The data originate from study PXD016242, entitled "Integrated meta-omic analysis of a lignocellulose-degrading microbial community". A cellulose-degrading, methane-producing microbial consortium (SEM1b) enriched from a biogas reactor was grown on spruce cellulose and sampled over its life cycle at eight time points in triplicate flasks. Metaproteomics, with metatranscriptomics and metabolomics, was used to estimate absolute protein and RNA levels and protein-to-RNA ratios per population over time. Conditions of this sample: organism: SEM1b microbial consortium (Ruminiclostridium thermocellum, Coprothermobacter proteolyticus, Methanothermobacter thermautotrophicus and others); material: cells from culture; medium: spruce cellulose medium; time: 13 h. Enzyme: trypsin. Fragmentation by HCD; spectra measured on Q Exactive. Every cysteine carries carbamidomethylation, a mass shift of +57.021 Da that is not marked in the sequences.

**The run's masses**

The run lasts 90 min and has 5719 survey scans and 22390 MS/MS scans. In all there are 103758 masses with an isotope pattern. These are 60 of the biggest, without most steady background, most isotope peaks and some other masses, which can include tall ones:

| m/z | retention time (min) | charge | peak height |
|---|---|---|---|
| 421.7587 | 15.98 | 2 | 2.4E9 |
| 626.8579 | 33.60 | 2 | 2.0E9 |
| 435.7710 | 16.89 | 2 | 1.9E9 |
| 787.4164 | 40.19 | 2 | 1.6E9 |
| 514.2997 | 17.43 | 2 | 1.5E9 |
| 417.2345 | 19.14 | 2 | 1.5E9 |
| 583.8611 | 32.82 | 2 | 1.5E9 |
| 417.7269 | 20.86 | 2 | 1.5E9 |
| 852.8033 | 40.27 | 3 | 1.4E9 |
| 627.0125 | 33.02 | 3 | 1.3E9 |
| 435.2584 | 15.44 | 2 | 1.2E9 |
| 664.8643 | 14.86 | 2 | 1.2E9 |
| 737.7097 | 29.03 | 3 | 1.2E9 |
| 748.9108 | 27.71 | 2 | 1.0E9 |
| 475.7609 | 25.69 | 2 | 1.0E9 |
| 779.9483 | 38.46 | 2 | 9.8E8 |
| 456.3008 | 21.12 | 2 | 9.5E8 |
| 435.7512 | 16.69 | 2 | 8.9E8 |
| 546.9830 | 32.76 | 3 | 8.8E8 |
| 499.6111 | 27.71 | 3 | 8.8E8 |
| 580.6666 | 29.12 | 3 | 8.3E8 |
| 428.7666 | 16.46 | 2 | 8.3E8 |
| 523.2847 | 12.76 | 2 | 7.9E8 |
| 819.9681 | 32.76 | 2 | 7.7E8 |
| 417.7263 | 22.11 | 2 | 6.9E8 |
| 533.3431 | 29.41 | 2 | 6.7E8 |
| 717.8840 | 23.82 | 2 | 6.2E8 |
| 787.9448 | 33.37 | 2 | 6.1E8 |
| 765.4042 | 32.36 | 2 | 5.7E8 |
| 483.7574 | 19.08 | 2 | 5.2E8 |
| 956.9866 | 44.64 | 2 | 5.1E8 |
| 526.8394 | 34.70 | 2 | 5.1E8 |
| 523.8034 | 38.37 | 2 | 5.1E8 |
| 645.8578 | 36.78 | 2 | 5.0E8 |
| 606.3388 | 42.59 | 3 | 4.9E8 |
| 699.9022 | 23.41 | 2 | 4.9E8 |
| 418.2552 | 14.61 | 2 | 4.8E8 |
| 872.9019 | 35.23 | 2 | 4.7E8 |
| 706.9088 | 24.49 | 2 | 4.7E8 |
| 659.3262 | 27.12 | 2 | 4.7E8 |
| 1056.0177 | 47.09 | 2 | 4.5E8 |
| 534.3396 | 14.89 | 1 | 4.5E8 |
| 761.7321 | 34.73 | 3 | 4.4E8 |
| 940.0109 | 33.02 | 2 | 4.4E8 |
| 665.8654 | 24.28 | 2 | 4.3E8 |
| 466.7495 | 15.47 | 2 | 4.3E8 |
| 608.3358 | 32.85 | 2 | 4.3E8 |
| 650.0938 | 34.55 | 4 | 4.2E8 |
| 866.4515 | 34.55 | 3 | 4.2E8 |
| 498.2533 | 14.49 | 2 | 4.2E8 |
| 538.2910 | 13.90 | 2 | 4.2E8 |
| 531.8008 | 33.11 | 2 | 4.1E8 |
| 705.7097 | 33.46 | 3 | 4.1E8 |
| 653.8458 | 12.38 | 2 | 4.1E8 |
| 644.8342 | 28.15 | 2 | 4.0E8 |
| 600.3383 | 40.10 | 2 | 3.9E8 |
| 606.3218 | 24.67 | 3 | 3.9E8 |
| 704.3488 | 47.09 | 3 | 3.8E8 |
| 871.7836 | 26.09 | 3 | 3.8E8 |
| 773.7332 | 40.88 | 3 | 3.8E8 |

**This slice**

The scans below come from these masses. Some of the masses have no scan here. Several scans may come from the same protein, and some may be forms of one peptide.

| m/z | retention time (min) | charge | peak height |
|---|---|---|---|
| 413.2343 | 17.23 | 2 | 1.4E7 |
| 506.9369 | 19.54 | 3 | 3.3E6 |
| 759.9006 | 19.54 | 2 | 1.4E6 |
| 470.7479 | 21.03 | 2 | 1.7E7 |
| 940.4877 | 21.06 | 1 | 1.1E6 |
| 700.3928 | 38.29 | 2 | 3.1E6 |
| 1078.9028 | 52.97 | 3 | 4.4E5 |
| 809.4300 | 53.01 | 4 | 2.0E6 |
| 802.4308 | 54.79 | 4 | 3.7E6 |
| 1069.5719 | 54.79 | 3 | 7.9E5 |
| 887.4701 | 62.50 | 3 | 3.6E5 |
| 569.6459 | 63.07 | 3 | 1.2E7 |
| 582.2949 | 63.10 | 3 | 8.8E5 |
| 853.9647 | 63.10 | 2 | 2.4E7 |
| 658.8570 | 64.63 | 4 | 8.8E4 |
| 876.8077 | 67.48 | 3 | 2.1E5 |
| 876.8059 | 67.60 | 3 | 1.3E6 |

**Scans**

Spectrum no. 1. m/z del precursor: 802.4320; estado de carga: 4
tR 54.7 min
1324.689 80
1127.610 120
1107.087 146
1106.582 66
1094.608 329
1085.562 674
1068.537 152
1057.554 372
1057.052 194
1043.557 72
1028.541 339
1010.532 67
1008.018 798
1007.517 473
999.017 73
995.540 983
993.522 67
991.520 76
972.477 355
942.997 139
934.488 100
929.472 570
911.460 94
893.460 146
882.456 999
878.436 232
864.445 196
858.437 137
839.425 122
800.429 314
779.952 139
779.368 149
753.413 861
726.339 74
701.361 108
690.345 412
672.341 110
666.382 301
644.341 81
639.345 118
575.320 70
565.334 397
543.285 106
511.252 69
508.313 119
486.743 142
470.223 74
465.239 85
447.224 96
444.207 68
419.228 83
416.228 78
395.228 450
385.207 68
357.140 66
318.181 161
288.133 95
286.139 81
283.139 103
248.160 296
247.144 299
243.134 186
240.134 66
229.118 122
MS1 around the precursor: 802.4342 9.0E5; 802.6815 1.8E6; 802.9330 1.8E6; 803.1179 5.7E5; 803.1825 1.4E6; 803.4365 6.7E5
Best hit: VFAEKDPANIPW(+3.99)KDLGVEVVIESTGLFTK (confidence 80%)
Fragment matches: 248.160 y2, 395.228 y3, 508.313 y4, 565.334 y5, 666.382 y6, 753.413 y7, 882.456 y8, 995.540 y9, 1094.608 y10, 247.144 b2, 318.181 b3, 447.224 b4, 575.320 b5, 690.345 b6, 858.437 b8, 972.477 b9, 486.743 b9 2+, 1085.562 b10, 543.285 b10 2+, 893.460 b16 2+, 942.997 b17 2+, 1007.517 b18 2+, 1057.052 b19 2+, 1106.582 b20 2+, 864.445 y8-H2O, 672.341 b6-H2O, 1068.537 b10-NH3, 934.488 b17-NH3 2+, 419.228 a4, 229.118 internal DL, 243.134 internal IE, 283.139 internal PAN, 286.139 internal DLG, 288.133 internal PW(+3.99), 385.207 internal DLGV, 416.228 internal PW(+3.99)K, 444.207 internal AEKD, 470.223 internal EKDP, 644.341 internal PW(+3.99)KDL, 701.361 internal PW(+3.99)KDLG, 1008.018 b18 2+ isotope, 1057.554 b19 2+ isotope, 1107.087 b20 2+ isotope

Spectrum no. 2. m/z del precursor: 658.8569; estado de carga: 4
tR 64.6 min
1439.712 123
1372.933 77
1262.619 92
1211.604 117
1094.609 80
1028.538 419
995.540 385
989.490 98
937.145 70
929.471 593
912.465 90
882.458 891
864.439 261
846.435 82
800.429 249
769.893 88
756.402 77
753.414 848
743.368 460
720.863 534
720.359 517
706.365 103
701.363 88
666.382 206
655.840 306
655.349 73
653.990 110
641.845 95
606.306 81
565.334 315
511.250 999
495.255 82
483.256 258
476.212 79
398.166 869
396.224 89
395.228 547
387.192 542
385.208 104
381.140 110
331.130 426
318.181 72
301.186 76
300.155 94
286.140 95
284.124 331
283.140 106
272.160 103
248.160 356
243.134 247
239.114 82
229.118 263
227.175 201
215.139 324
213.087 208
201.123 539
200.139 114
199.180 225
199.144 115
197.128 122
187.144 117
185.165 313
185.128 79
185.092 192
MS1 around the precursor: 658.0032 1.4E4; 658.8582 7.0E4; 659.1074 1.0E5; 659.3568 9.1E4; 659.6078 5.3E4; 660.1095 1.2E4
Best hit: DPANIPW(+3.99)KDLGVEVVIESTGLFTK (confidence 80%)
Fragment matches: 248.160 y2, 395.228 y3, 565.334 y5, 666.382 y6, 753.414 y7, 882.458 y8, 995.540 y9, 1094.609 y10, 213.087 b2, 284.124 b3, 398.166 b4, 511.250 b5, 1211.604 b11, 606.306 b11 2+, 655.840 b12 2+, 1439.712 b13, 720.359 b13 2+, 769.893 b14 2+, 864.439 y8-H2O, 381.140 b4-NH3, 185.092 a2, 483.256 a5, 199.144 internal VV, 201.123 internal DL-CO, 215.139 internal IE-CO, 229.118 internal DL, 243.134 internal IE, 272.160 internal TGL, 283.140 internal PAN, 286.140 internal DLG, 318.181 internal GLF, 385.208 internal DLGV, 396.224 internal PANI, 701.363 internal PW(+3.99)KDLG, 720.863 b13 2+ isotope

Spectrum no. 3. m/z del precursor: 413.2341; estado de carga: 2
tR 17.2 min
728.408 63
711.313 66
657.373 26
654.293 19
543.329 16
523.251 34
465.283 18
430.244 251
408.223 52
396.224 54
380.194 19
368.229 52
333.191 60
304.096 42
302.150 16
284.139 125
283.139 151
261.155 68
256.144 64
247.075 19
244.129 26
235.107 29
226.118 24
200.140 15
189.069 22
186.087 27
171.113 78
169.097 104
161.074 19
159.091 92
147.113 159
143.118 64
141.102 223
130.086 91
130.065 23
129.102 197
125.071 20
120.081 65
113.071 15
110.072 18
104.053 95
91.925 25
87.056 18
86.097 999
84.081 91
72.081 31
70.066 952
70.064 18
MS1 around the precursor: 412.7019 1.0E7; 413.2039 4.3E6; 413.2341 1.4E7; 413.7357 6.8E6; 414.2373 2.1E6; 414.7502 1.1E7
Best hit: PANIPWK (confidence 99%)
Fragment matches: 147.113 y1, 333.191 y2, 430.244 y3, 543.329 y4, 657.373 y5, 728.408 y6, 169.097 b2, 283.139 b3, 396.224 b4, 129.102 y1-H2O, 130.086 y1-NH3, 141.102 a2, 368.229 a4, 186.087 internal AN, 256.144 internal PW-CO, 284.139 internal PW, 70.066 P immonium, 84.081 K-NH3 immonium, 86.097 L/I immonium, 87.056 N immonium, 159.091 W immonium

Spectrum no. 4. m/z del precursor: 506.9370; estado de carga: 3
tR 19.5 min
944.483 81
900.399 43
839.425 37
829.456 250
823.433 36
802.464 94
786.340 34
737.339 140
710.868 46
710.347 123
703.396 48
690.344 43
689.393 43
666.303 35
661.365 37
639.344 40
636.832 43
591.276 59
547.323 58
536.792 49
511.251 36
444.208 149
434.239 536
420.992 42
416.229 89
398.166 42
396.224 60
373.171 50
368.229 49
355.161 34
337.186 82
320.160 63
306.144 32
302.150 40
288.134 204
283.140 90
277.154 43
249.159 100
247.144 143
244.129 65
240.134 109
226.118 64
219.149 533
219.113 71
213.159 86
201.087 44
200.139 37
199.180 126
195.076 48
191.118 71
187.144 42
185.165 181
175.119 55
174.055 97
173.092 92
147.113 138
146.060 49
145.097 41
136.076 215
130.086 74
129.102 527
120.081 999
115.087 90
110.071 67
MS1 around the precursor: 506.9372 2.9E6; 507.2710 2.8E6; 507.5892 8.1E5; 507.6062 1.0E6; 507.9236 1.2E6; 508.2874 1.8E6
Best hit: VFAEKDPANIPW(+3.99)K (confidence 90%)
Fragment matches: 147.113 y1, 337.186 y2, 434.239 y3, 547.323 y4, 661.365 y5, 829.456 y7, 944.483 y8, 536.792 y9 2+, 636.832 y11 2+, 247.144 b2, 690.344 b6, 129.102 y1-H2O, 130.086 y1-NH3, 320.160 y2-NH3, 416.229 y3-H2O, 219.149 a2, 173.092 internal AE-CO, 191.118 internal FA-CO, 201.087 internal AE, 219.113 internal FA, 244.129 internal KD, 283.140 internal PAN, 288.134 internal PW(+3.99), 355.161 internal EKD-H2O, 373.171 internal EKD, 396.224 internal PANI, 398.166 internal DPAN, 444.208 internal AEKD, 120.081 F immonium

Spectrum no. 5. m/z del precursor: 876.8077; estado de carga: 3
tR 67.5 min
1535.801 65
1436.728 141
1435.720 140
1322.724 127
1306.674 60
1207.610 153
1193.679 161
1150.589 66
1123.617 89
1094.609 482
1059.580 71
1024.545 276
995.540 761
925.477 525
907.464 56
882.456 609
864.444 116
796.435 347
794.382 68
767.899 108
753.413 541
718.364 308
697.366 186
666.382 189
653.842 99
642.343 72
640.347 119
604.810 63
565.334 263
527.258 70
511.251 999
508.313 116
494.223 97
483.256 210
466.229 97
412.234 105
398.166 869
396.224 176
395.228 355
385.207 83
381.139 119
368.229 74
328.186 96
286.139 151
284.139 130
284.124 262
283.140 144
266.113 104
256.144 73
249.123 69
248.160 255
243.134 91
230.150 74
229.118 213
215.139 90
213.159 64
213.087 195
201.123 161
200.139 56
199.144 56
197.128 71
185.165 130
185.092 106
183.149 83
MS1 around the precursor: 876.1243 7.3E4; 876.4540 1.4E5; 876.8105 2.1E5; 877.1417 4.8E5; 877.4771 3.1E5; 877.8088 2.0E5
Best hit: DPANIPWKDLGVEVVIESTGLFTK (confidence 90%)
Fragment matches: 248.160 y2, 395.228 y3, 508.313 y4, 565.334 y5, 666.382 y6, 753.413 y7, 882.456 y8, 995.540 y9, 1094.609 y10, 1193.679 y11, 1322.724 y12, 1059.580 y19 2+, 213.087 b2, 284.124 b3, 398.166 b4, 511.251 b5, 794.382 b7, 1150.589 b10, 1207.610 b11, 1306.674 b12, 653.842 b12 2+, 1435.720 b13, 718.364 b13 2+, 767.899 b14 2+, 230.150 y2-H2O, 864.444 y8-H2O, 266.113 b3-H2O, 381.139 b4-NH3, 494.223 b5-NH3, 185.092 a2, 483.256 a5, 185.165 internal VI-CO, 199.144 internal VV, 201.123 internal DL-CO, 213.159 internal VI, 215.139 internal IE-CO, 229.118 internal DL, 243.134 internal IE, 249.123 internal FT, 256.144 internal PW-CO, 283.140 internal PAN, 284.139 internal PW, 286.139 internal DLG, 328.186 internal VEV, 385.207 internal DLGV, 396.224 internal PANI, 412.234 internal PWK, 527.258 internal PWKD, 640.347 internal PWKDL, 697.366 internal PWKDLG, 1436.728 b13 isotope

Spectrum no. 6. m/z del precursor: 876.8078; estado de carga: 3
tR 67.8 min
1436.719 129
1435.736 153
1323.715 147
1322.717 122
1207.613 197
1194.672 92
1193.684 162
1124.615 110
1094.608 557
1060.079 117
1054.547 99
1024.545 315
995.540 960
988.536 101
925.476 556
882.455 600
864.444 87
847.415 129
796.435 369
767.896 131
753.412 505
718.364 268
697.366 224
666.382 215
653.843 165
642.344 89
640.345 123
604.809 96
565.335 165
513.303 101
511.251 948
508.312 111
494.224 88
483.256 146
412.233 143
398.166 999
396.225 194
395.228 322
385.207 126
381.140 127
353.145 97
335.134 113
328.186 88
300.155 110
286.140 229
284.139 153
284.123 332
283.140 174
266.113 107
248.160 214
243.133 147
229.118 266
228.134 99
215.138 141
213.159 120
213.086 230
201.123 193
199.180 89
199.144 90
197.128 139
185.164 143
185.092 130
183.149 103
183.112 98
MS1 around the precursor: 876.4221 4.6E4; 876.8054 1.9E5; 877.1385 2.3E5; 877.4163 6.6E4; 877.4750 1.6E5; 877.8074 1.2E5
The same precursor as scan 5 and at about the same time. The peaks in common include scan 5's y5, y6, y7, y8, y9, y10, y11 and y12.
Best hit: DPANIPWKDLGVEVVIESTGLFTK (confidence 90%)
Fragment matches: 248.160 y2, 395.228 y3, 508.312 y4, 565.335 y5, 666.382 y6, 753.412 y7, 882.455 y8, 995.540 y9, 1094.608 y10, 1193.684 y11, 1322.717 y12, 213.086 b2, 284.123 b3, 398.166 b4, 511.251 b5, 1207.613 b11, 653.843 b12 2+, 718.364 b13 2+, 767.896 b14 2+, 864.444 y8-H2O, 266.113 b3-H2O, 381.140 b4-NH3, 494.224 b5-NH3, 185.092 a2, 483.256 a5, 185.164 internal VI-CO, 199.144 internal VV, 201.123 internal DL-CO, 213.159 internal VI, 215.138 internal IE-CO, 228.134 internal NI, 229.118 internal DL, 243.133 internal IE, 283.140 internal PAN, 284.139 internal PW, 286.140 internal DLG, 328.186 internal VEV, 385.207 internal DLGV, 396.225 internal PANI, 412.233 internal PWK, 640.345 internal PWKDL, 697.366 internal PWKDLG, 1323.715 y12 isotope

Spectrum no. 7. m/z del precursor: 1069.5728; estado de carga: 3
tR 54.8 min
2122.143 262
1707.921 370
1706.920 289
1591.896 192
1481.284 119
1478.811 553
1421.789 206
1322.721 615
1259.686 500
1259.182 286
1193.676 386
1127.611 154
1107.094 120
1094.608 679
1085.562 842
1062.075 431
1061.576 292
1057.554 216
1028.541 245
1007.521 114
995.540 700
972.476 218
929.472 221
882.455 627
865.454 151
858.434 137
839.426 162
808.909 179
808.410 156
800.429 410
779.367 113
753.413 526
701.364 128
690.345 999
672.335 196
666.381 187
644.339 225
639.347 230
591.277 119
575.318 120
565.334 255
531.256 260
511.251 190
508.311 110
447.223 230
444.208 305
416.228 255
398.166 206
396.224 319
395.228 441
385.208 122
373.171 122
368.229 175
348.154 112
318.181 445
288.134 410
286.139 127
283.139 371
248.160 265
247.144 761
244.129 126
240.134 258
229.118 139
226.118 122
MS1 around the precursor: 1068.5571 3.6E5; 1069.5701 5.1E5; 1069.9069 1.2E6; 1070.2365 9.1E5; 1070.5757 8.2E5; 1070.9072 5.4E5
Against scan 4, the neutral mass is about 1687.91 Da heavier. The peaks in common include scan 4's b2 and b6. Shifted by that mass: that scan's y3 to 2122.143 (y19 here).
Best hit: VFAEKDPANIPW(+3.99)KDLGVEVVIESTGLFTK (confidence 85%)
Fragment matches: 248.160 y2, 395.228 y3, 508.311 y4, 565.334 y5, 666.381 y6, 753.413 y7, 882.455 y8, 995.540 y9, 1094.608 y10, 1193.676 y11, 1322.721 y12, 1421.789 y13, 1478.811 y14, 1591.896 y15, 1706.920 y16, 2122.143 y19, 1061.576 y19 2+, 1259.182 y23 2+, 247.144 b2, 318.181 b3, 447.223 b4, 575.318 b5, 690.345 b6, 858.434 b8, 972.476 b9, 1085.562 b10, 808.410 b14 2+, 1007.521 b18 2+, 672.335 b6-H2O, 229.118 internal DL, 244.129 internal KD, 283.139 internal PAN, 286.139 internal DLG, 288.134 internal PW(+3.99), 348.154 internal FAE, 373.171 internal EKD, 385.208 internal DLGV, 396.224 internal PANI, 398.166 internal DPAN, 416.228 internal PW(+3.99)K, 444.208 internal AEKD, 531.256 internal PW(+3.99)KD, 644.339 internal PW(+3.99)KDL, 701.364 internal PW(+3.99)KDLG, 808.909 b14 2+ isotope, 1062.075 y19 2+ isotope, 1259.686 y23 2+ isotope, 1707.921 y16 isotope

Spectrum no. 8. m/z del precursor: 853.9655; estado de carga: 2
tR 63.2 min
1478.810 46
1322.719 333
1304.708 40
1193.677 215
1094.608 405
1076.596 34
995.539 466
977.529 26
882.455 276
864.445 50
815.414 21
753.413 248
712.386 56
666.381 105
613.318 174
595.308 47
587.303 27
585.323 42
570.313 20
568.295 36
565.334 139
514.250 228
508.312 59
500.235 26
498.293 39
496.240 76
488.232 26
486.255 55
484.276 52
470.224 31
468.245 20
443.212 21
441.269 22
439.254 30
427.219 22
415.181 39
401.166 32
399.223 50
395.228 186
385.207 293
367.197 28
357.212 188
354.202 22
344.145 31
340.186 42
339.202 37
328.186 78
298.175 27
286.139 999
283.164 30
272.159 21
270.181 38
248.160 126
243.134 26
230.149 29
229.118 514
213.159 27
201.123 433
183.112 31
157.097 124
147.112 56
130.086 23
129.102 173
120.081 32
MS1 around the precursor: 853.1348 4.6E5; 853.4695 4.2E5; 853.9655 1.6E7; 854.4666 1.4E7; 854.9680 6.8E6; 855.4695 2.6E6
Against scan 5, this peptide measures about 921.48 Da lighter. The peaks in common include scan 5's y5, y6, y7, y8, y9, y10, y11 and y12.
Best hit: DLGVEVVIESTGLFTK (confidence 99%)
Fragment matches: 147.112 y1, 248.160 y2, 395.228 y3, 508.312 y4, 565.334 y5, 666.381 y6, 753.413 y7, 882.455 y8, 995.539 y9, 1094.608 y10, 1193.677 y11, 1322.719 y12, 1478.810 y14, 229.118 b2, 286.139 b3, 385.207 b4, 514.250 b5, 613.318 b6, 712.386 b7, 129.102 y1-H2O, 130.086 y1-NH3, 230.149 y2-H2O, 864.445 y8-H2O, 977.529 y9-H2O, 1076.596 y10-H2O, 1304.708 y12-H2O, 367.197 b4-H2O, 496.240 b5-H2O, 595.308 b6-H2O, 201.123 a2, 357.212 a4, 486.255 a5, 585.323 a6, 157.097 internal GV, 213.159 internal VI, 243.134 internal IE, 270.181 internal LGV, 272.159 internal TGL, 328.186 internal VEV, 399.223 internal LGVE, 441.269 internal EVVI, 120.081 F immonium

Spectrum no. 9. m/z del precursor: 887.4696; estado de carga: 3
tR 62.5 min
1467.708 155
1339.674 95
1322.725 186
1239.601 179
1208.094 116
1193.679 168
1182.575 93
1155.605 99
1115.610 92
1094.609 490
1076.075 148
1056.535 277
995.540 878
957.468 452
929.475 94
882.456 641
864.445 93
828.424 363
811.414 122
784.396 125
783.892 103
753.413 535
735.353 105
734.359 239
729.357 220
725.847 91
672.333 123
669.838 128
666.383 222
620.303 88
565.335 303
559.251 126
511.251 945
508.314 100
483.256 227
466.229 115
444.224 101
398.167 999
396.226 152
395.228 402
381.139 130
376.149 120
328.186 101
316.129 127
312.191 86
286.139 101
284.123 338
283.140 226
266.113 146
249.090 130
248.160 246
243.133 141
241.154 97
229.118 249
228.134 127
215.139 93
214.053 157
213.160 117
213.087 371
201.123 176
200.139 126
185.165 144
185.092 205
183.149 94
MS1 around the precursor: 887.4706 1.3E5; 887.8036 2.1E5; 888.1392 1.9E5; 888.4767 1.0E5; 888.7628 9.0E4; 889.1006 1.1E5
Compared with scan 6, this peptide measures about 31.99 Da heavier. Shared peaks include that scan's y5, y6, y7, y8, y9, y10, y11 and y12. Shifted by that mass, divided by the ion's charge: scan 6's b11 to 1239.601, b12 2+ to 669.838, b13 2+ to 734.359, b14 2+ to 783.892.
Best hit: DPANIPW(+31.99)KDLGVEVVIESTGLFTK (confidence 85%)
Fragment matches: 248.160 y2, 395.228 y3, 508.314 y4, 565.335 y5, 666.383 y6, 753.413 y7, 882.456 y8, 995.540 y9, 1094.609 y10, 1193.679 y11, 1322.725 y12, 213.087 b2, 284.123 b3, 398.167 b4, 511.251 b5, 1182.575 b10, 1239.601 b11, 620.303 b11 2+, 669.838 b12 2+, 1467.708 b13, 734.359 b13 2+, 783.892 b14 2+, 864.445 y8-H2O, 266.113 b3-H2O, 381.139 b4-NH3, 725.847 b13-NH3 2+, 185.092 a2, 483.256 a5, 185.165 internal VI-CO, 200.139 internal NI-CO, 201.123 internal DL-CO, 213.160 internal VI, 215.139 internal IE-CO, 228.134 internal NI, 229.118 internal DL, 243.133 internal IE, 283.140 internal PAN, 286.139 internal DLG, 316.129 internal PW(+31.99), 328.186 internal VEV, 396.226 internal PANI, 444.224 internal PW(+31.99)K, 559.251 internal PW(+31.99)KD, 672.333 internal PW(+31.99)KDL, 729.357 internal PW(+31.99)KDLG, 784.396 b14 2+ isotope

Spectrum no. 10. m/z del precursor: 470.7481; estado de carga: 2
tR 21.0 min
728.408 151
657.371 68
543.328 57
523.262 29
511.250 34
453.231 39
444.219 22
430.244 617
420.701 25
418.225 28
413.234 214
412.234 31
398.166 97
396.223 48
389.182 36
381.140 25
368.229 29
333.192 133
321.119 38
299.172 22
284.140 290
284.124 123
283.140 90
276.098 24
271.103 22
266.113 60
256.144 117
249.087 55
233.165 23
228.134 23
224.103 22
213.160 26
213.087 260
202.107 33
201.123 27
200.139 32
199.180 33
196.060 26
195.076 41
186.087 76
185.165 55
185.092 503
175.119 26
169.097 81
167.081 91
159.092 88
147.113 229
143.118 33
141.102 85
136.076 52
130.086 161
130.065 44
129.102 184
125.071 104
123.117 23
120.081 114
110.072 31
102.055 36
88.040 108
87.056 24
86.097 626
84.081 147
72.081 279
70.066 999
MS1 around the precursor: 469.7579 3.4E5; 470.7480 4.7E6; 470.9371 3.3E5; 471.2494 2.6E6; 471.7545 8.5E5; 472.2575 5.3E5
Against scan 3, the neutral mass is about 115.03 Da heavier. Shared peaks include that scan's y1, y2, y3, y4, y5 and y6. Shifted by that mass: that scan's b2 to 284.124 (b3 here), b3 to 398.166 (b4 here), b4 to 511.250 (b5 here).
Best hit: DPANIPWK (confidence 99%)
Fragment matches: 147.113 y1, 333.192 y2, 430.244 y3, 543.328 y4, 657.371 y5, 728.408 y6, 413.234 y7 2+, 213.087 b2, 284.124 b3, 398.166 b4, 511.250 b5, 129.102 y1-H2O, 130.086 y1-NH3, 412.234 y3-H2O, 195.076 b2-H2O, 266.113 b3-H2O, 381.140 b4-NH3, 88.040 a1, 185.092 a2, 141.102 internal PA-CO, 169.097 internal PA, 186.087 internal AN, 200.139 internal NI-CO, 228.134 internal NI, 256.144 internal PW-CO, 283.140 internal PAN, 284.140 internal PW, 299.172 internal ANI, 396.223 internal PANI, 70.066 P immonium, 84.081 K-NH3 immonium, 86.097 L/I immonium, 87.056 N immonium, 159.092 W immonium

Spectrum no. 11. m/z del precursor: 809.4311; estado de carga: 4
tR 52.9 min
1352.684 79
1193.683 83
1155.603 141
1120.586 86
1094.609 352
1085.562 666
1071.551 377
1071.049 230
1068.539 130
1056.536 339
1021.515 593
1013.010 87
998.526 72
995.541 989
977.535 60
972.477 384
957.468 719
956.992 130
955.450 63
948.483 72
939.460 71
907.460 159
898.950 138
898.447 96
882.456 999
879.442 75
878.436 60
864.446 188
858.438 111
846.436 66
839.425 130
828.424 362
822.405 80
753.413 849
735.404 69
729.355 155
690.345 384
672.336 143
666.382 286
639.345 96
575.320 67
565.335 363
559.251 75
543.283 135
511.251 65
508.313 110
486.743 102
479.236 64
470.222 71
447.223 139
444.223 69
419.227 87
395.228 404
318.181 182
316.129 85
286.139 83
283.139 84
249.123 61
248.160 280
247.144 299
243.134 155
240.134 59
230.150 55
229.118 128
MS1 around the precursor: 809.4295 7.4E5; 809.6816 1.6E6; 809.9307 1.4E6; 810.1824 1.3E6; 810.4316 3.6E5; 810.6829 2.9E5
Compared with scan 9, this peptide measures about 574.31 Da heavier. The peaks in common include scan 9's y4, y5, y6, y7, y8, y9, y10 and y11. Moved by the same mass, divided by the ion's charge: that scan's b3 to 858.438 (b8 here), b4 to 972.477 (b9 here), b5 to 1085.562 (b10 here), b11 2+ to 907.460 (b16 2+ here), b12 2+ to 956.992 (b17 2+ here).
Best hit: VFAEKDPANIPW(+31.99)KDLGVEVVIESTGLFTK (confidence 85%)
Fragment matches: 248.160 y2, 395.228 y3, 508.313 y4, 565.335 y5, 666.382 y6, 753.413 y7, 882.456 y8, 995.541 y9, 1094.609 y10, 1193.683 y11, 247.144 b2, 318.181 b3, 447.223 b4, 575.320 b5, 690.345 b6, 858.438 b8, 972.477 b9, 486.743 b9 2+, 1085.562 b10, 543.283 b10 2+, 822.405 b14 2+, 907.460 b16 2+, 956.992 b17 2+, 1021.515 b18 2+, 1071.049 b19 2+, 1120.586 b20 2+, 230.150 y2-H2O, 735.404 y7-H2O, 864.446 y8-H2O, 977.535 y9-H2O, 672.336 b6-H2O, 955.450 b9-NH3, 1068.539 b10-NH3, 898.447 b16-H2O 2+, 898.950 b16-NH3 2+, 948.483 b17-NH3 2+, 1013.010 b18-NH3 2+, 419.227 a4, 229.118 internal DL, 243.134 internal IE, 249.123 internal FT, 283.139 internal PAN, 286.139 internal DLG, 316.129 internal PW(+31.99), 444.223 internal PW(+31.99)K, 470.222 internal EKDP, 559.251 internal PW(+31.99)KD, 729.355 internal PW(+31.99)KDLG, 1071.551 b19 2+ isotope

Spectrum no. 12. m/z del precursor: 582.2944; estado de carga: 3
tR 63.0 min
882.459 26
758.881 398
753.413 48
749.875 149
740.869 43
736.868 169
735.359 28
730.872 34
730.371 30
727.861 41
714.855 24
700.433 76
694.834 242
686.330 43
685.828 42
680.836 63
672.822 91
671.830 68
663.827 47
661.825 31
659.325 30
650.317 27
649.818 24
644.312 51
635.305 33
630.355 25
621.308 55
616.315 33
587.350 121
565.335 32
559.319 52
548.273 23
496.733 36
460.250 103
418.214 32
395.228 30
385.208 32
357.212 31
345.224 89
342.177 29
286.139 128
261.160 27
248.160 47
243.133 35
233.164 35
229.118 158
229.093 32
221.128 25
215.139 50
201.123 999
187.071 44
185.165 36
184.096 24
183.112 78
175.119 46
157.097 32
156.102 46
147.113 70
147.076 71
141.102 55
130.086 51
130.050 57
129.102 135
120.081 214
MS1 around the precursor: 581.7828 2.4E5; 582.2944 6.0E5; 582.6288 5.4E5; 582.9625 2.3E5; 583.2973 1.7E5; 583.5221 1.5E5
Compared with scan 8, the neutral mass is about 37.94 Da heavier. Shared peaks include scan 8's b2, b3, b4, y1, y2, y3, y5 and y7.
Best hit: DLGVEVVIESTGLFTK plus a calcium ion in place of two protons (+37.947 Da), site not determined (confidence 90%)
Fragment matches: 147.113 y1, 248.160 y2, 395.228 y3, 565.335 y5, 753.413 y7, 616.315 y11 2+, 680.836 y12 2+, 730.371 y13 2+, 758.881 y14 2+, 229.118 b2, 286.139 b3, 385.208 b4, 129.102 y1-H2O, 130.086 y1-NH3, 671.830 y12-H2O 2+, 749.875 y14-H2O 2+, 201.123 a2, 357.212 a4, 157.097 internal GV, 233.164 internal LF-CO, 261.160 internal LF, 120.081 F immonium, 730.872 y13 2+ isotope

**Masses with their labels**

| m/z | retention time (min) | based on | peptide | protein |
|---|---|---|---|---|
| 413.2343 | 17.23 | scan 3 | PANIPWK | gap |
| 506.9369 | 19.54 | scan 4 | VFAEKDPANIPW(+3.99)K | gap |
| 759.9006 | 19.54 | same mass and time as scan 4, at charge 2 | VFAEKDPANIPW(+3.99)K | gap |
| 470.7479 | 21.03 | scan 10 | DPANIPWK | gap |
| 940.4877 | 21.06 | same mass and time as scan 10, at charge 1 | DPANIPWK | gap |
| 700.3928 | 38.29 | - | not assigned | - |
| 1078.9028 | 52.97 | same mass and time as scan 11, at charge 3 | VFAEKDPANIPW(+31.99)KDLGVEVVIESTGLFTK | gap |
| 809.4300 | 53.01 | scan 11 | VFAEKDPANIPW(+31.99)KDLGVEVVIESTGLFTK | gap |
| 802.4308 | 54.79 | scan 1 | VFAEKDPANIPW(+3.99)KDLGVEVVIESTGLFTK (uncertain) | gap, if the peptide is right |
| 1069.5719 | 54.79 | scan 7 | VFAEKDPANIPW(+3.99)KDLGVEVVIESTGLFTK | gap |
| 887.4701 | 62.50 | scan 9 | DPANIPW(+31.99)KDLGVEVVIESTGLFTK | gap |
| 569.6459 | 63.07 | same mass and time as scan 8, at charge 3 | DLGVEVVIESTGLFTK | gap |
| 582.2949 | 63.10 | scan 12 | DLGVEVVIESTGLFTK with a calcium ion in place of two protons (+37.947 Da) (unlocalised) | gap |
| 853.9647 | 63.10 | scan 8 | DLGVEVVIESTGLFTK | gap |
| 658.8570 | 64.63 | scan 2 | DPANIPW(+3.99)KDLGVEVVIESTGLFTK (uncertain) | gap, if the peptide is right |
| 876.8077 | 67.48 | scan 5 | DPANIPWKDLGVEVVIESTGLFTK | gap |
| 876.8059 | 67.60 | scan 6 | DPANIPWKDLGVEVVIESTGLFTK | gap |

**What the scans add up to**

- Scans 3, 4, 5, 6, 7, 8, 9, 10, 11 and 12: 6 peptides of Glyceraldehyde-3-phosphate dehydrogenase (gap, B5Y8H9, Coprothermobacter proteolyticus). These scans cover residues 74-102 of its 336 residues. Scans 1 and 2 may belong here too.